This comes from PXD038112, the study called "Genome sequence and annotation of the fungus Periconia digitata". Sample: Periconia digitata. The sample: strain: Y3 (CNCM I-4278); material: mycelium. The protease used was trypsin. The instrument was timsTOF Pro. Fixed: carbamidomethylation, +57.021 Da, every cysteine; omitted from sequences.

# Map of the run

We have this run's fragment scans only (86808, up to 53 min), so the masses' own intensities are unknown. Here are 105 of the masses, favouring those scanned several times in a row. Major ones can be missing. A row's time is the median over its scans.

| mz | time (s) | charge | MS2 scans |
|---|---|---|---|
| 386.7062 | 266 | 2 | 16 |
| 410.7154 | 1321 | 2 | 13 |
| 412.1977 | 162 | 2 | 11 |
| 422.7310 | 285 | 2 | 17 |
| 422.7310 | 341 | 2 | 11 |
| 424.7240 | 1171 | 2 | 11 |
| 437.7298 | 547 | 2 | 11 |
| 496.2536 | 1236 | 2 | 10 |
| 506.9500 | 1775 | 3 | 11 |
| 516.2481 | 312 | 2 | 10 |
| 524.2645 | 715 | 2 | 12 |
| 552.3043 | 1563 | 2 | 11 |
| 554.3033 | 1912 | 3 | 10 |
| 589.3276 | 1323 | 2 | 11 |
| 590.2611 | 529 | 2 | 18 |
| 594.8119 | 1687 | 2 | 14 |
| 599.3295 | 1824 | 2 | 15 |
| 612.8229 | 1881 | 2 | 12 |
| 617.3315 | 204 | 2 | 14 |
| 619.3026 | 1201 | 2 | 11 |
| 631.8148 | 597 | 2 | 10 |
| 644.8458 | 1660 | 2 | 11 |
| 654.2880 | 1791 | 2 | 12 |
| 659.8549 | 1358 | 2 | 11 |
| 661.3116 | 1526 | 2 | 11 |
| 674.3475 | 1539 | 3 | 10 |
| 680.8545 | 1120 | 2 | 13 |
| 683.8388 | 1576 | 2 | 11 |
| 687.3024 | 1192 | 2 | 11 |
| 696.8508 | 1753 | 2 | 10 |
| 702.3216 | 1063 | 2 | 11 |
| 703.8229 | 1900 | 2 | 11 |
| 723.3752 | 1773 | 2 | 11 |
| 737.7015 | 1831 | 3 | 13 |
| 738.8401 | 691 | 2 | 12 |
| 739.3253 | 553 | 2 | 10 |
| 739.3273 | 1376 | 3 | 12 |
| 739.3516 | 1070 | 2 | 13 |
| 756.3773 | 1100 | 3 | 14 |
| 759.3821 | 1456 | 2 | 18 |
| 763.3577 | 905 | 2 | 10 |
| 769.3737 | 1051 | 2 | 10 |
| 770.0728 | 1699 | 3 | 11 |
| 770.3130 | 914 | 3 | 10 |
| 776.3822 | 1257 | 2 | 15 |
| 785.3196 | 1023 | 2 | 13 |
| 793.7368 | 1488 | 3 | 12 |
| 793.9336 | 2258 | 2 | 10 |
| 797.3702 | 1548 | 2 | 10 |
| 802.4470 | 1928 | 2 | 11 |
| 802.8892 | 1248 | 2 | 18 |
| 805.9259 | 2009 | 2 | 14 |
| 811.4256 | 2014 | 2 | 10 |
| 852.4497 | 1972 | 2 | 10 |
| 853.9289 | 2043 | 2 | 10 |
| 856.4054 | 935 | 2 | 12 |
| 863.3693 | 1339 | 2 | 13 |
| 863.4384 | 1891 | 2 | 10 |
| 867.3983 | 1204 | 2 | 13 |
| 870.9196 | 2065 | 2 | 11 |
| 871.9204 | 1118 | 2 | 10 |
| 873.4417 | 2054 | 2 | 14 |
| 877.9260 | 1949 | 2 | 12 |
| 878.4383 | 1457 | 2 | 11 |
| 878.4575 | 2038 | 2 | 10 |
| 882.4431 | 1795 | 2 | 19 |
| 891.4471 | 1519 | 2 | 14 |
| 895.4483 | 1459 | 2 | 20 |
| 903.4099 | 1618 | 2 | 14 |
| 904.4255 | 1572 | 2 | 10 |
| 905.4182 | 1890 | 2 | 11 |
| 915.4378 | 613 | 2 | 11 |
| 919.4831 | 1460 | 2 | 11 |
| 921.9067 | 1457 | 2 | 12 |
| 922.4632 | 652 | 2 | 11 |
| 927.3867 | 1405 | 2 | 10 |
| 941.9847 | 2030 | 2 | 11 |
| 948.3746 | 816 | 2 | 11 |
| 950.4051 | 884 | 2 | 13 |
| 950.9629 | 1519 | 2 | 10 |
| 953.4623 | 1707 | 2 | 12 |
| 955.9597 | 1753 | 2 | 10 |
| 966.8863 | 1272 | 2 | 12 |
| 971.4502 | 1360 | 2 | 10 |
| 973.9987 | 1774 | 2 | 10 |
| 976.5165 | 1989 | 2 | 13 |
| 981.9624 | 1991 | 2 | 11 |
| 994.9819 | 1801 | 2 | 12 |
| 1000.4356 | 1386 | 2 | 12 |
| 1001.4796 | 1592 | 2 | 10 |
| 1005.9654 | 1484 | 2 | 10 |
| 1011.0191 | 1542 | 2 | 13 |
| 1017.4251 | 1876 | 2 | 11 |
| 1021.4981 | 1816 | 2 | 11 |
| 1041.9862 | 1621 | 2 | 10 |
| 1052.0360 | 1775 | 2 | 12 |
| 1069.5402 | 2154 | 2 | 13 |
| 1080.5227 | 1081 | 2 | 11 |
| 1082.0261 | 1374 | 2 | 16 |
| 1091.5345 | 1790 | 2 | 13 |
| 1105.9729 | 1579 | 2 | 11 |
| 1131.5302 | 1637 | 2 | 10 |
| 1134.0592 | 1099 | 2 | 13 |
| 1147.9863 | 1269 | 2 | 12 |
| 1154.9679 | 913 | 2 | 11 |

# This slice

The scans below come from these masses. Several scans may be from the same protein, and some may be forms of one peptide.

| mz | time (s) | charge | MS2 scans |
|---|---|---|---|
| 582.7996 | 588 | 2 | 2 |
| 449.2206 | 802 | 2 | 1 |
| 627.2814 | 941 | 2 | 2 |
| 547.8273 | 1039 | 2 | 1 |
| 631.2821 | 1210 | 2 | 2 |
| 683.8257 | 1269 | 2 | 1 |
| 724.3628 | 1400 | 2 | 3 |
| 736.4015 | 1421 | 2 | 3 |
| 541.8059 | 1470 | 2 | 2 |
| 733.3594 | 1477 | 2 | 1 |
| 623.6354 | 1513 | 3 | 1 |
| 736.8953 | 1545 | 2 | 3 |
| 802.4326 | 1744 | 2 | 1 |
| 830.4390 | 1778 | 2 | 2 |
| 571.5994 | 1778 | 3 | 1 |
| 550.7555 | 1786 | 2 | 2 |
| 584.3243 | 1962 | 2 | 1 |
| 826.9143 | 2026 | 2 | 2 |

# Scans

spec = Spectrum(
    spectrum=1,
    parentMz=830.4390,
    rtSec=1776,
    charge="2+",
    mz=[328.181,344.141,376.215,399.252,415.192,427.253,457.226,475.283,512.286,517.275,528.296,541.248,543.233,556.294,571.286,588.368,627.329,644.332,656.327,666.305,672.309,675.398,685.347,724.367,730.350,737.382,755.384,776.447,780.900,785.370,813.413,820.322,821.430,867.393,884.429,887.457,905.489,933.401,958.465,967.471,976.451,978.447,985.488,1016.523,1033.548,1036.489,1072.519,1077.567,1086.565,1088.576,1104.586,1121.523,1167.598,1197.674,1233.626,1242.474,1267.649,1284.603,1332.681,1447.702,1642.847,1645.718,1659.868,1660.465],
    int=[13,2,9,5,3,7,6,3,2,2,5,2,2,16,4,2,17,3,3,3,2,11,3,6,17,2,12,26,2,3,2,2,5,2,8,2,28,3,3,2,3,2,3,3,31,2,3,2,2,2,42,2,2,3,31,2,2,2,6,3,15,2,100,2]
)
Identified fragments: b3 = 328.181; int DVE = 344.141; y4 = 376.215; b4 = 427.253; int LDVE = 457.226; y5 = 475.283; y10^2+ = 517.275; a5 = 528.296; b5 = 556.294; y6 = 588.368; b6 = 627.329; y7 = 675.398; y14^2+ = 724.367; b7-H2O = 737.382; b7 = 755.384; y8 = 776.447; y15^2+ = 780.900; prec-H2O^2+ = 821.430; b8-NH3 = 867.393; b8 = 884.429; y9 = 905.489; b9-H2O = 967.471; b9 = 985.488; y10-NH3 = 1016.523; y10 = 1033.548; b10 = 1072.519; y11-H2O = 1086.565; y11 = 1104.586; b11-H2O = 1167.598; y12 = 1233.626; b12-NH3 = 1267.649; y13 = 1332.681; y14 = 1447.702; prec = 1659.868
Best hit: VLDVEAQETSLVTGAK 99%

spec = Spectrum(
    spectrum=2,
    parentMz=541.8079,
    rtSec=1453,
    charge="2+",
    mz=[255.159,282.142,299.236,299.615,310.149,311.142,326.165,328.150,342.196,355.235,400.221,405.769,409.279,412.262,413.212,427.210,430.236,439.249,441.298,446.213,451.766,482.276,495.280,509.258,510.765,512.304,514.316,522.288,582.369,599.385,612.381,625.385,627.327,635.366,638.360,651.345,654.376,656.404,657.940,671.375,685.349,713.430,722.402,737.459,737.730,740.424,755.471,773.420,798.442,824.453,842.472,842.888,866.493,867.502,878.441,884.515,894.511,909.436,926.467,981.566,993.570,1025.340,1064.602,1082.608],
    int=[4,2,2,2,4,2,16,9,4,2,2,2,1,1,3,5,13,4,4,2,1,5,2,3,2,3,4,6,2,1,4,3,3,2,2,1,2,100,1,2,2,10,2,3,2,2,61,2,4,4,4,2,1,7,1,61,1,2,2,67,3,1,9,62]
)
Identified fragments: b3 = 328.150; y4-NH3 = 413.212; y4 = 430.236; int PEVL = 439.249; y9-H2O^2+ = 482.276; b5-H2O = 522.288; b6-H2O = 635.366; y6 = 656.404; b7-H2O = 722.402; y7-H2O = 737.459; y7 = 755.471; y8 = 884.515; y9 = 981.566; prec = 1082.608
Best hit: TPEVLLSAPR 99%

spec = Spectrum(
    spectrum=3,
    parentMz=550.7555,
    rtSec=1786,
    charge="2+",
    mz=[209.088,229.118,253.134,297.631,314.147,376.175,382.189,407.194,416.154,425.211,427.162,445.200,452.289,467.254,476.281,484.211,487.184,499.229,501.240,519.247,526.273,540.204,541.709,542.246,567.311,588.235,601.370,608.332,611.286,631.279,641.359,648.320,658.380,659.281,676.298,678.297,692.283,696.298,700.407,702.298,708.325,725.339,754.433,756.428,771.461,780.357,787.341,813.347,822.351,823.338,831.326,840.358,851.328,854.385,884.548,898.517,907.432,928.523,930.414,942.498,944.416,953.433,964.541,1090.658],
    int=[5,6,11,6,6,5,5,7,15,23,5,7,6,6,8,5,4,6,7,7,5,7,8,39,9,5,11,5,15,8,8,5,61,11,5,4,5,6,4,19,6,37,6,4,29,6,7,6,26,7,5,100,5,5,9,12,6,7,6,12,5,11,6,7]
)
Identified fragments: y2 = 253.134; y4-H2O = 407.194; int DNW = 416.154; y4 = 425.211; prec-NH3^2+ = 542.246; y5 = 611.286; b5-NH3 = 659.281; b5 = 676.298; y6 = 725.339; y7-H2O = 822.351; y7-NH3 = 823.338; y7 = 840.358; y8 = 953.433
Best hit: FLDNWATPH 99%

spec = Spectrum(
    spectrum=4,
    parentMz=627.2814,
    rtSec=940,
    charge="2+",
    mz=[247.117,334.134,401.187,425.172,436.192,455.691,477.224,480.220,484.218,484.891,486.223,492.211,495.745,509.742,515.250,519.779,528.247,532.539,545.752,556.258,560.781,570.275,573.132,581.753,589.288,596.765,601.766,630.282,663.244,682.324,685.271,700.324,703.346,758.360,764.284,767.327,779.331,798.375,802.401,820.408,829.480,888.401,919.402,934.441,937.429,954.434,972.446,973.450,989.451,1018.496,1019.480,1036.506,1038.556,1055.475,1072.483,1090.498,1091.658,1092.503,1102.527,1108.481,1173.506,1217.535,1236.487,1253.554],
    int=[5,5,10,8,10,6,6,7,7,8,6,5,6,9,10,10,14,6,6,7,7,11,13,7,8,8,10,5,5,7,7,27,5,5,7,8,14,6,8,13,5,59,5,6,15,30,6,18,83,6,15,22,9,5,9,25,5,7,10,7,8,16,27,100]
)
Identified fragments: y6^2+ = 401.187; y7-NH3^2+ = 436.192; y8-H2O^2+ = 486.223; y9^2+ = 545.752; y5 = 700.324; y7 = 888.401; y8 = 989.451; y9-H2O = 1072.483; y9 = 1090.498; prec = 1253.554
Best hit: YTTSTYNFEK 99%

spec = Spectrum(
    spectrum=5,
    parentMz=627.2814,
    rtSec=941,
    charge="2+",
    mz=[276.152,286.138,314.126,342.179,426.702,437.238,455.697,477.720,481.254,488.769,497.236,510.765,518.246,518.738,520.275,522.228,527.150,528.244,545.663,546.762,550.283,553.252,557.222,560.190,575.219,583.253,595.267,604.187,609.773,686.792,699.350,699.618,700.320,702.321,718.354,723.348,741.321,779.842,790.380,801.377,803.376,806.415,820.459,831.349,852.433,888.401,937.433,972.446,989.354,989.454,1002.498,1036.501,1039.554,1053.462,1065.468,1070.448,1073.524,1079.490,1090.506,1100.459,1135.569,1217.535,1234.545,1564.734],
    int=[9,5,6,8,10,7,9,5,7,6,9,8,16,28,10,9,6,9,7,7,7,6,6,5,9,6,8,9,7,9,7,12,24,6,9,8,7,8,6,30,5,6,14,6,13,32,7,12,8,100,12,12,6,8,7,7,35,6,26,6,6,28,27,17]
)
The same precursor as scan 4 and at about the same time. Recurring here: scan 4's y5, y7, y8 and y9.
Identified fragments: y2 = 276.152; y5 = 700.320; y6 = 801.377; b7 = 831.349; y7 = 888.401; y8-NH3 = 972.446; y8 = 989.454; y9 = 1090.506
Best hit: YTTSTYNFEK 99%

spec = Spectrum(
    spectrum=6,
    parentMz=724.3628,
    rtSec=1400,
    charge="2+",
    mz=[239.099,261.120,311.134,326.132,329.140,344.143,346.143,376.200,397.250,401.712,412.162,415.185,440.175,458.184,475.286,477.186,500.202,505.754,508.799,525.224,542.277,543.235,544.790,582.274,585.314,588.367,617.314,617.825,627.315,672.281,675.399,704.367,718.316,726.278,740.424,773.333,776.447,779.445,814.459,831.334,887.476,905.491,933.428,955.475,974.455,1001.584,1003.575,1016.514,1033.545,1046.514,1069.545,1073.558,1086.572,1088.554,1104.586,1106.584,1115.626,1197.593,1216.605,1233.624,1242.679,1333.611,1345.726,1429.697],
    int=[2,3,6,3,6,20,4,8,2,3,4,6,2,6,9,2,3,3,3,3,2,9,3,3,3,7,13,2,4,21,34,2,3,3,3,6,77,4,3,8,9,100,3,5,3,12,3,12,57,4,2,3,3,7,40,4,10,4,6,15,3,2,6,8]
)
Against scan 1, this peptide measures about 212.15 Da lighter. Shared peaks include scan 1's y5, y6, y7, y8, y9, y10, y11 and y12. Shifted by that mass: that scan's b5 to 344.143 (b3 here), b6 to 415.185 (b4 here), b7 to 543.235 (b5 here), b8 to 672.281 (b6 here), b9 to 773.333 (b7 here).
Identified fragments: b3-H2O = 326.132; b3 = 344.143; b4 = 415.185; int EAQE = 458.184; y5 = 475.286; b5-H2O = 525.224; b5 = 543.235; y6 = 588.367; y12^2+ = 617.314; b6 = 672.281; y7 = 675.399; b7 = 773.333; y8 = 776.447; y9-H2O = 887.476; y9 = 905.491; y10-NH3 = 1016.514; y10 = 1033.545; y11-H2O = 1086.572; y11 = 1104.586; y12-NH3 = 1216.605; y12 = 1233.624
Best hit: DVEAQETSLVTGAK 99%

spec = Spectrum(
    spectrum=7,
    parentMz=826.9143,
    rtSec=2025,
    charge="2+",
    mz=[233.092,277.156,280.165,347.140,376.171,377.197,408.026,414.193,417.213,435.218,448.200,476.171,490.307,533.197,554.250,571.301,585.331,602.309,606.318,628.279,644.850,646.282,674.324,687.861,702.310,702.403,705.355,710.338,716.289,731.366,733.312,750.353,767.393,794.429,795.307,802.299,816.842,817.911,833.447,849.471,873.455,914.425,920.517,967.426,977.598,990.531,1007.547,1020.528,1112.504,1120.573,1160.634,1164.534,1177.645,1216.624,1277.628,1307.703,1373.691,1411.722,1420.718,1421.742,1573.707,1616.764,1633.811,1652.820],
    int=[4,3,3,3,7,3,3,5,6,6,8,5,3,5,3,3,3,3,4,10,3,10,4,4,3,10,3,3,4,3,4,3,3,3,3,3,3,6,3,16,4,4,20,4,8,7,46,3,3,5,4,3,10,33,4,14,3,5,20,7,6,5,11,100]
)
Identified fragments: b2 = 233.092; b3 = 347.140; int NEGL = 414.193; b4 = 476.171; b5 = 533.197; b6-H2O = 628.279; y12-H2O^2+ = 644.850; b6 = 646.282; y6 = 702.403; b7-NH3 = 716.289; b7 = 733.312; y14-H2O^2+ = 767.393; prec-H2O^2+ = 817.911; y7 = 849.471; y8 = 920.517; y9-NH3 = 990.531; y9 = 1007.547; y11-NH3 = 1160.634; b11 = 1164.534; y11 = 1177.645; b12 = 1277.628; y13 = 1420.718; prec = 1652.820
Best hit: TMNEGLSAFNVLQTK 99%

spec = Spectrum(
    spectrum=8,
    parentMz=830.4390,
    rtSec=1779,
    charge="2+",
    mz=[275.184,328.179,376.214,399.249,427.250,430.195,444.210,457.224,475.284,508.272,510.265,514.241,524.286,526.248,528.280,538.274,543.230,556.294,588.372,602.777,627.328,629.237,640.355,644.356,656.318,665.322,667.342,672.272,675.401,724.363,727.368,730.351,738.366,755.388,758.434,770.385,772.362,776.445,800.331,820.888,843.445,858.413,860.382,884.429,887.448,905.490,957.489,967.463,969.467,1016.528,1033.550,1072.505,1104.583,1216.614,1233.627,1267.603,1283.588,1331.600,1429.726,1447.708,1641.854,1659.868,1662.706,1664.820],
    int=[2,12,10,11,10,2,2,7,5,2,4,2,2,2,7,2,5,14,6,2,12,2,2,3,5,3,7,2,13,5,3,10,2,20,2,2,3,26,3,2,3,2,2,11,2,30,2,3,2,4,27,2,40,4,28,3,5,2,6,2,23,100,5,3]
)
Same precursor as scan 1 and at about the same time. Recurring here: that scan's y7, y8, y9, y10, y11, y12, y14 and y14^2+.
Identified fragments: b3 = 328.179; y4 = 376.214; b4 = 427.250; int LDVE = 457.224; y5 = 475.284; y10-H2O^2+ = 508.272; b5-H2O = 538.274; b5 = 556.294; y6 = 588.372; b6 = 627.328; y7 = 675.401; y14^2+ = 724.363; b7-NH3 = 738.366; b7 = 755.388; y8-H2O = 758.434; y8 = 776.445; b8 = 884.429; y9 = 905.490; b9-H2O = 967.463; y10-NH3 = 1016.528; y10 = 1033.550; b10 = 1072.505; y11 = 1104.583; y12-NH3 = 1216.614; y12 = 1233.627; y14-H2O = 1429.726; y14 = 1447.708; prec = 1659.868
Best hit: VLDVEAQETSLVTGAK 99%

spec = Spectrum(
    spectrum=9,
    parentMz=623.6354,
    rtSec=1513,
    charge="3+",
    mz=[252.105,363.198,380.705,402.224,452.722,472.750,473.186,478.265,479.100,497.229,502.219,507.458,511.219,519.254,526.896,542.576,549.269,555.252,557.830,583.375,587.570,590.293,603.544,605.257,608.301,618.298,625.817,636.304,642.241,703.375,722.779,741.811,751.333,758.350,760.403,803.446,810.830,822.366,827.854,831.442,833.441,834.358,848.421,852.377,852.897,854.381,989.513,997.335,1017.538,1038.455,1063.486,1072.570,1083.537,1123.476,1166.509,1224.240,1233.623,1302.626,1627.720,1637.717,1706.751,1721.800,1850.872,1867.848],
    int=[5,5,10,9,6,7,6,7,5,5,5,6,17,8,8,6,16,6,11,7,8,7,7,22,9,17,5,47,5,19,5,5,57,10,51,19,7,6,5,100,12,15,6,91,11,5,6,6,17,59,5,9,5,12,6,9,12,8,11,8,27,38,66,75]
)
Identified fragments: int HGG = 252.105; y3 = 363.198; b8^2+ = 380.705; b5 = 478.265; y8-NH3^2+ = 511.219; y4 = 549.269; y9^2+ = 555.252; b12-H2O^2+ = 608.301; y5-H2O = 618.298; y5 = 636.304; b7 = 703.375; y6 = 751.333; b8 = 760.403; a9 = 803.446; b9 = 831.442; y7-H2O = 834.358; y7 = 852.377; b10 = 1017.538; y8 = 1038.455; y10 = 1166.509; b13-H2O = 1302.626
Best hit: LIHGGPQGAWTDSWSTR 99%

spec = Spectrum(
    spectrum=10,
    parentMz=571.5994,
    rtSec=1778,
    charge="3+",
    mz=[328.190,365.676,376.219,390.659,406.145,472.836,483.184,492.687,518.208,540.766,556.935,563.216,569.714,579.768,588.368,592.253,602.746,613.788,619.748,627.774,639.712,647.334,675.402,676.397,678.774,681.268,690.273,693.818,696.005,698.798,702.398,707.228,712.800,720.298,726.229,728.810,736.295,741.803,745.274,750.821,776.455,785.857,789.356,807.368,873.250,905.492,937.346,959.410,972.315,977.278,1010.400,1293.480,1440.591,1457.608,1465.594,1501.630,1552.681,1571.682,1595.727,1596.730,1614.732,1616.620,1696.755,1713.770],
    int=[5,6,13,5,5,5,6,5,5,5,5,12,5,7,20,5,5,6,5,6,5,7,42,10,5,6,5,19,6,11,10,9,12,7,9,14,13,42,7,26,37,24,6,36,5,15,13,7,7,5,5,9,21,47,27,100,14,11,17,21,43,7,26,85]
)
Identified fragments: b3 = 328.190; y4 = 376.219; y6 = 588.368; y7 = 675.402; y14^2+ = 750.821; y8 = 776.455; y15^2+ = 807.368; b8 = 937.346; y15-H2O = 1595.727; y15-H2O isotope = 1596.730
Best hit: VLDVEAQETSLVTGAK and an iron(III) ion in place of three protons (+52.911 Da), position not fixed by the fragments 40%

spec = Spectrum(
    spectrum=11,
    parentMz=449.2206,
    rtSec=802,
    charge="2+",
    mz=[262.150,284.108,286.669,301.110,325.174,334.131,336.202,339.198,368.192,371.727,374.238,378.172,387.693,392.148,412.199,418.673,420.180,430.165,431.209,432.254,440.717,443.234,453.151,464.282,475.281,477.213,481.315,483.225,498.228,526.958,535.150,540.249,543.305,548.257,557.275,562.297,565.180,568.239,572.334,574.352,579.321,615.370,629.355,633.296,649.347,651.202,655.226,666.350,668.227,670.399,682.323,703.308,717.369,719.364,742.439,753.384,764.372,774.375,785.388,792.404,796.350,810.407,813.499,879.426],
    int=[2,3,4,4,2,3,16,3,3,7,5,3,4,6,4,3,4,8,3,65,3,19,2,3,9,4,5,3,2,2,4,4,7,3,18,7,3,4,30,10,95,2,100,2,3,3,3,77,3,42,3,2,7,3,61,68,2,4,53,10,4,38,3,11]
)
Identified fragments: y2 = 262.150; b4-H2O = 301.110; y7-H2O^2+ = 368.192; y4 = 432.254; y5-NH3 = 562.297; y5 = 579.321; y6 = 666.350; y7 = 753.384; y8 = 810.407
Best hit: SGSSFGLSR 99%

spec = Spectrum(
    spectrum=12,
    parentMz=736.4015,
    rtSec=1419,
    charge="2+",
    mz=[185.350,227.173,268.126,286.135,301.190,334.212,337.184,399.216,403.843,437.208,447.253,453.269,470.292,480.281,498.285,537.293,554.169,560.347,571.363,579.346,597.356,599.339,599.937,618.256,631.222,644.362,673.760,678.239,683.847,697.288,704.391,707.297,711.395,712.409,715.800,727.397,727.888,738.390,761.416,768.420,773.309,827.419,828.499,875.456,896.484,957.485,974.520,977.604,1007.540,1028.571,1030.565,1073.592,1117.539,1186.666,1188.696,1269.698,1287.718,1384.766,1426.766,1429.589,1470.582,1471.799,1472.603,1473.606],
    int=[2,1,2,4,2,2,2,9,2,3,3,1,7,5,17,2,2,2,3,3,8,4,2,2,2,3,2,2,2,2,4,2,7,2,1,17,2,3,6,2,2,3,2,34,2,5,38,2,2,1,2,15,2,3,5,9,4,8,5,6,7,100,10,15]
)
Identified fragments: b3-H2O = 268.126; b3 = 286.135; b4 = 399.216; y4 = 447.253; a5 = 470.292; b5-H2O = 480.281; b5 = 498.285; y11^2+ = 537.293; y5 = 560.347; b6-H2O = 579.346; b6 = 597.356; y13^2+ = 644.362; y7 = 704.391; b7 = 711.395; prec-H2O^2+ = 727.397; prec-NH3^2+ = 727.888; y8 = 761.416; b8 = 768.420; y9 = 875.456; y10-NH3 = 957.485; y10 = 974.520; b11-H2O = 1007.540; y11 = 1073.592; y12 = 1186.666; y13-H2O = 1269.698; y13 = 1287.718; y14 = 1384.766; prec = 1471.799
Best hit: SPTLVVNGGSINSVK 99%

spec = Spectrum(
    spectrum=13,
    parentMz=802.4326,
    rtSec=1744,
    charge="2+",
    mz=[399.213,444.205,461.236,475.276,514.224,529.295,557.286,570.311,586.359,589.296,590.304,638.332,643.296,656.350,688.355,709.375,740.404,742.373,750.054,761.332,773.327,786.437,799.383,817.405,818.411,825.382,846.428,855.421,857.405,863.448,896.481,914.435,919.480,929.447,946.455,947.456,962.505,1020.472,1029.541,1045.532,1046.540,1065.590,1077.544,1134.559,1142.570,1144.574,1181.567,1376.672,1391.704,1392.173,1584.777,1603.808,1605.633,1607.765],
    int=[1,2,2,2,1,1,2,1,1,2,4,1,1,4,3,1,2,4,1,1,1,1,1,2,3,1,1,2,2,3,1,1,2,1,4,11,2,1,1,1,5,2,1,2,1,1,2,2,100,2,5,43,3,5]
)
Identified fragments: no assignments
Best hit: no peptide assigned

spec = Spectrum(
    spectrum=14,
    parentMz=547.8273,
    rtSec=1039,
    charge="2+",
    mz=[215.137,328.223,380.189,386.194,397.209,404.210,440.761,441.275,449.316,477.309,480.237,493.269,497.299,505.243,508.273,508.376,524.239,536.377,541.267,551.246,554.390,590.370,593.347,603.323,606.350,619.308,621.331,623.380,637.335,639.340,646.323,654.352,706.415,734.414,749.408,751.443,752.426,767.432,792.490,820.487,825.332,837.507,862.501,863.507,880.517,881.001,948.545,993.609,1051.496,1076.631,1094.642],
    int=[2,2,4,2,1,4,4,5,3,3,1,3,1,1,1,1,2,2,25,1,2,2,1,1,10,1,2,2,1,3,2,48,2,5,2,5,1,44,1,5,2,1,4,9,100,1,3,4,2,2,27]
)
Identified fragments: b2 = 215.137; b3 = 328.223; int LHE = 380.189; y3-H2O = 386.194; y3 = 404.210; y7^2+ = 440.761; int LLHE = 493.269; y8^2+ = 497.299; y4-NH3 = 524.239; b5-H2O = 536.377; y4 = 541.267; b5 = 554.390; y5-NH3 = 637.335; y5 = 654.352; y6 = 767.432; a7 = 792.490; b7 = 820.487; y7-H2O = 862.501; y7 = 880.517; b8 = 948.545; y8 = 993.609; prec = 1094.642
Best hit: TILLLHEQK 99%

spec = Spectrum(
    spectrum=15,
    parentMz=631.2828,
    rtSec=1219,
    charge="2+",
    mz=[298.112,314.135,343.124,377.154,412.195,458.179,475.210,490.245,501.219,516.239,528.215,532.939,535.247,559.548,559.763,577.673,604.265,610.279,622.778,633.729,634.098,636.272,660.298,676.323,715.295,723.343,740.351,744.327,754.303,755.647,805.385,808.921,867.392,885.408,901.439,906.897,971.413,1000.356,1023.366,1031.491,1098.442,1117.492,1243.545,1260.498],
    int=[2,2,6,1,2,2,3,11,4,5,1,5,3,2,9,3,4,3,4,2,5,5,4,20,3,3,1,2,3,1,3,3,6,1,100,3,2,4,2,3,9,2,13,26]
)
Identified fragments: int SEP = 314.135; b4-H2O = 343.124; int PQW = 412.195; y4 = 490.245; prec-NH3^2+ = 622.778; y5 = 676.323; b7-H2O = 754.303; b8-H2O = 867.392; b8 = 885.408; y7 = 901.439; b10-NH3 = 1098.442
Best hit: GSSEPQWLDDK 80%

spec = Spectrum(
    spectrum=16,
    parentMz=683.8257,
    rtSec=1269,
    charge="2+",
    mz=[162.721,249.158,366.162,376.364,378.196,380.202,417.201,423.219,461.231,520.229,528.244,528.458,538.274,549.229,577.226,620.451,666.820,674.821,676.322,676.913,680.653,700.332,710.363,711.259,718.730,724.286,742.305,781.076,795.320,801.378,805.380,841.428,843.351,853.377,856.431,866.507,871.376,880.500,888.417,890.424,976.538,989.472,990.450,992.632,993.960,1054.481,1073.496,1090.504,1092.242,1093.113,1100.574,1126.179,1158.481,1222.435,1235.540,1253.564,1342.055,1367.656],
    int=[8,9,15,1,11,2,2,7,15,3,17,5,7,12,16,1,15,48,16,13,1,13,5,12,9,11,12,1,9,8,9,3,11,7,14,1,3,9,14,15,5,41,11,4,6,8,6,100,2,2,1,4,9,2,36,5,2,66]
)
Relative to scan 4, this peptide measures about 113.09 Da heavier. Shared peaks include that scan's y5, y7, y8 and y9.
Identified fragments: a2 = 249.158; b3 = 378.196; y3 = 423.219; b4-H2O = 461.231; prec-H2O^2+ = 674.821; y5 = 700.332; y6 = 801.378; y7-NH3 = 871.376; y7 = 888.417; y8 = 989.472; b9-H2O = 1073.496; y9 = 1090.504; y10-H2O = 1235.540; y10 = 1253.564
Best hit: LYTTSTYNFEK 99%

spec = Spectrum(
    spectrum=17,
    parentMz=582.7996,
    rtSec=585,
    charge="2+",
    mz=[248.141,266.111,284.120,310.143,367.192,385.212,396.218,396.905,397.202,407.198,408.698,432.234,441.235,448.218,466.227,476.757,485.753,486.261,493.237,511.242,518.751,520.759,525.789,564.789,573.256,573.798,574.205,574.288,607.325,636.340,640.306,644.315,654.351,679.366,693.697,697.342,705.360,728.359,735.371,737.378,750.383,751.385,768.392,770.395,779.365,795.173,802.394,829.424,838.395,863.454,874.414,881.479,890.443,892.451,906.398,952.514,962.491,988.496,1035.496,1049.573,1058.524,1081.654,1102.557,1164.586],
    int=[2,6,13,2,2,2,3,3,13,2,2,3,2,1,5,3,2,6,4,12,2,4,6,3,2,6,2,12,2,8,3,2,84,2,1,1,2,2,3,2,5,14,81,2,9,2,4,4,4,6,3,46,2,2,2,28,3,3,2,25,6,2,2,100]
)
Identified fragments: b3-H2O = 266.111; b3 = 284.120; y3 = 385.212; int PALN = 396.218; b4 = 397.202; int PATH = 407.198; y8-H2O^2+ = 432.234; y8^2+ = 441.235; y9^2+ = 476.757; y4 = 486.261; b5-H2O = 493.237; b5 = 511.242; prec-H2O^2+ = 573.798; prec-NH3^2+ = 574.288; y6-H2O = 636.340; y6 = 654.351; y7-H2O = 750.383; y7 = 768.392; y8-H2O = 863.454; y8 = 881.479; y9 = 952.514; y10 = 1049.573; prec = 1164.586
Best hit: DPALNPATHTK 99%

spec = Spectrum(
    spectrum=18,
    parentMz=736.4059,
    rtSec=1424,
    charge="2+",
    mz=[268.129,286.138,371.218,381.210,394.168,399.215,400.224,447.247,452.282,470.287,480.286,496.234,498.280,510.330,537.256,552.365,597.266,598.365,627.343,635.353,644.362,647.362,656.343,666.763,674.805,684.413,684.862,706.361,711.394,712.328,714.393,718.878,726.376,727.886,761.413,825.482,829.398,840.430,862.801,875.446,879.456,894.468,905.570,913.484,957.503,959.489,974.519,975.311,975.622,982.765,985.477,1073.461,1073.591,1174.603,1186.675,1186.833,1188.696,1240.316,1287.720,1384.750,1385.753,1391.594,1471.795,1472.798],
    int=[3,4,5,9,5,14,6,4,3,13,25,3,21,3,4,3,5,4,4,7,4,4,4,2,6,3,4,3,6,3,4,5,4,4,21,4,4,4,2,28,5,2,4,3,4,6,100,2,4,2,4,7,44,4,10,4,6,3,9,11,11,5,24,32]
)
Same precursor as scan 12 and at about the same time. The peaks in common include that scan's y8, y9, y10, y11, y12, y13, y13^2+ and y14.
Identified fragments: b3-H2O = 268.129; b3 = 286.138; y8^2+ = 381.210; b4 = 399.215; y4 = 447.247; b5-H2O = 480.286; b5 = 498.280; y13-H2O^2+ = 635.353; y13^2+ = 644.362; y6 = 647.362; b7 = 711.394; prec-NH3^2+ = 727.886; y8 = 761.413; y9 = 875.446; b10-H2O = 894.468; y10-NH3 = 957.503; y10 = 974.519; y11 = 1073.591; y12 = 1186.675; y13 = 1287.720; y14 = 1384.750; y14 isotope = 1385.753; prec = 1471.795; prec isotope = 1472.798
Best hit: SPTLVVNGGSINSVK 99%

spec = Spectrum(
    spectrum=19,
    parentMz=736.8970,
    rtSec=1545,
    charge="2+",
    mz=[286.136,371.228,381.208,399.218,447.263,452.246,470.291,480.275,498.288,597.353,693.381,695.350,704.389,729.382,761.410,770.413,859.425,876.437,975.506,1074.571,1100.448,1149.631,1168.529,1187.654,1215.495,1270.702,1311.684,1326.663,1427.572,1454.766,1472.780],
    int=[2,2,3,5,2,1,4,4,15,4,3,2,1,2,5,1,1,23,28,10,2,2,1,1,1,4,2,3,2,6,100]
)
Relative to scan 18, this peptide measures about 0.98 Da heavier. Shared peaks include that scan's b3, b4, b5, y8 and y8^2+. Moved by the same mass: that scan's y9 to 876.437, y10 to 975.506, y11 to 1074.571, y12 to 1187.654.
Identified fragments: b3 = 286.136; a4 = 371.228; y8^2+ = 381.208; b4 = 399.218; a5 = 470.291; b5-H2O = 480.275; b5 = 498.288; b6 = 597.353; y14^2+ = 693.381; b7-NH3 = 695.350; y7 = 704.389; y8 = 761.410; y9 = 876.437; y10 = 975.506; y11 = 1074.571; y12 = 1187.654; y13-H2O = 1270.702; prec = 1472.780
Best hit: SPTLVVN[Deamidated]GGSINSVK 99%

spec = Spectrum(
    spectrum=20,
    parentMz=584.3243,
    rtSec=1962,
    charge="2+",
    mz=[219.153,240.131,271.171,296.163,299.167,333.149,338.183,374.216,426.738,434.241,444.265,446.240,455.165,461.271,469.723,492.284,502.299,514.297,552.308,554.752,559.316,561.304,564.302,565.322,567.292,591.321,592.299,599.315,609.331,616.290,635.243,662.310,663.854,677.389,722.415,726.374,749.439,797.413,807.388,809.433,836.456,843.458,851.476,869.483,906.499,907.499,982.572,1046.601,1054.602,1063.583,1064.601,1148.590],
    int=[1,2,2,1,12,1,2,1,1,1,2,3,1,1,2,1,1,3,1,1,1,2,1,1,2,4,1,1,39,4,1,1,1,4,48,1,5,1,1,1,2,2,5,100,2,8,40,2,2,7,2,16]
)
Identified fragments: a3 = 271.171; y5-H2O^2+ = 296.163; b3 = 299.167; y2 = 338.183; y7-NH3^2+ = 426.738; y3-NH3 = 434.241; b4 = 446.240; y4 = 552.308; b5 = 559.316; y5-H2O = 591.321; y5-NH3 = 592.299; b6-NH3 = 599.315; y5 = 609.331; y6 = 722.415; y7-H2O = 851.476; y7 = 869.483; y8 = 982.572
Best hit: NAIFLGTLYR 99%

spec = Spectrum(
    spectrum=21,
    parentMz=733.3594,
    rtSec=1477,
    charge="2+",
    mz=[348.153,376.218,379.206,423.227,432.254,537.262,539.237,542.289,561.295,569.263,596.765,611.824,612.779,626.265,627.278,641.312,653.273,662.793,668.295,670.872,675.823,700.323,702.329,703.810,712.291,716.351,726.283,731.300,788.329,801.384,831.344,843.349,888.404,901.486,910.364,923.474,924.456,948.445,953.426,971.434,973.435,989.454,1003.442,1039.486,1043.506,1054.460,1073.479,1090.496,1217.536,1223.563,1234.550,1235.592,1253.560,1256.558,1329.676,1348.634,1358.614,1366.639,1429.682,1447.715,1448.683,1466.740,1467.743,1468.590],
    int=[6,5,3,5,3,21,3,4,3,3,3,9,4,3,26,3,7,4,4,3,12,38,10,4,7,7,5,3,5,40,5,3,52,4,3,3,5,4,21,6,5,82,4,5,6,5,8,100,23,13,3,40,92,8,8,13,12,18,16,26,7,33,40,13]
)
Against scan 16, the neutral mass is about 99.07 Da heavier. The peaks in common include scan 16's y3, y5, y6, y7, y8, y9 and y10.
Identified fragments: b3 = 376.218; y3 = 423.227; y4 = 537.262; y10^2+ = 627.278; y5 = 700.323; y6 = 801.384; y7 = 888.404; y8-H2O = 971.434; y8 = 989.454; b9 = 1043.506; y9-NH3 = 1073.479; y9 = 1090.496; y10 = 1253.560; y11-H2O = 1348.634; y11 = 1366.639
Best hit: VLYTTSTYNFEK 99%

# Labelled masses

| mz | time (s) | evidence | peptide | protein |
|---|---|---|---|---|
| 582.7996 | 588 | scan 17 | DPALNPATHTK | Dipeptidyl-peptidase V (A0A9W4U4N3) |
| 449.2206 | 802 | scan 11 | SGSSFGLSR | Dipeptidyl-peptidase V (A0A9W4U4N3) |
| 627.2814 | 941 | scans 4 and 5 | YTTSTYNFEK | Dipeptidyl-peptidase V (A0A9W4U4N3) |
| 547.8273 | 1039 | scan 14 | TILLLHEQK | Dipeptidyl-peptidase V (A0A9W4U4N3) |
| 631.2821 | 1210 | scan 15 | GSSEPQWLDDK (uncertain) | Dipeptidyl-peptidase V (A0A9W4U4N3), if the peptide is right |
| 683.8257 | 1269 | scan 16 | LYTTSTYNFEK | Dipeptidyl-peptidase V (A0A9W4U4N3) |
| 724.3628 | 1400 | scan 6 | DVEAQETSLVTGAK | Dipeptidyl-peptidase V (A0A9W4U4N3) |
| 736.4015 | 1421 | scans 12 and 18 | SPTLVVNGGSINSVK | Dipeptidyl-peptidase V (A0A9W4U4N3) |
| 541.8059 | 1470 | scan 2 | TPEVLLSAPR | Dipeptidyl-peptidase V (A0A9W4U4N3) |
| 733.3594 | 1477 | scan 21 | VLYTTSTYNFEK | Dipeptidyl-peptidase V (A0A9W4U4N3) |
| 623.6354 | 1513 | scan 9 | LIHGGPQGAWTDSWSTR | Dipeptidyl-peptidase V (A0A9W4U4N3) |
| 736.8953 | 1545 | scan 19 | SPTLVVN[Deamidated]GGSINSVK | Dipeptidyl-peptidase V (A0A9W4U4N3) |
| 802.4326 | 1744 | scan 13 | unlabelled | - |
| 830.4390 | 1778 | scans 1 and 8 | VLDVEAQETSLVTGAK | Dipeptidyl-peptidase V (A0A9W4U4N3) |
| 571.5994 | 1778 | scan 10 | VLDVEAQETSLVTGAK, carrying an iron(III) ion in place of three protons (+52.911 Da) at an undetermined site (only a guess) | Dipeptidyl-peptidase V (A0A9W4U4N3), if the peptide is right |
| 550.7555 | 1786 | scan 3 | FLDNWATPH | Dipeptidyl-peptidase V (A0A9W4U4N3) |
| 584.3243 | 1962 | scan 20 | NAIFLGTLYR | Dipeptidyl-peptidase V (A0A9W4U4N3) |
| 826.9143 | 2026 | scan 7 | TMNEGLSAFNVLQTK | Dipeptidyl-peptidase V (A0A9W4U4N3) |

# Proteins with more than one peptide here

- Scans 1, 2, 3, 4, 5, 6, 7, 8, 9, 11, 12, 14, 16, 17, 18, 19, 20 and 21: 14 peptides of Dipeptidyl-peptidase V (PDIGIT_LOCUS1775, A0A9W4U4N3). These scans cover residues 9-18, 31-42, 51-66, 78-86, 174-183, 228-238, 368-382, 447-455, 493-509, 643-651 and 663-677 of its 732 residues. Scans 10 and 15 may belong here too.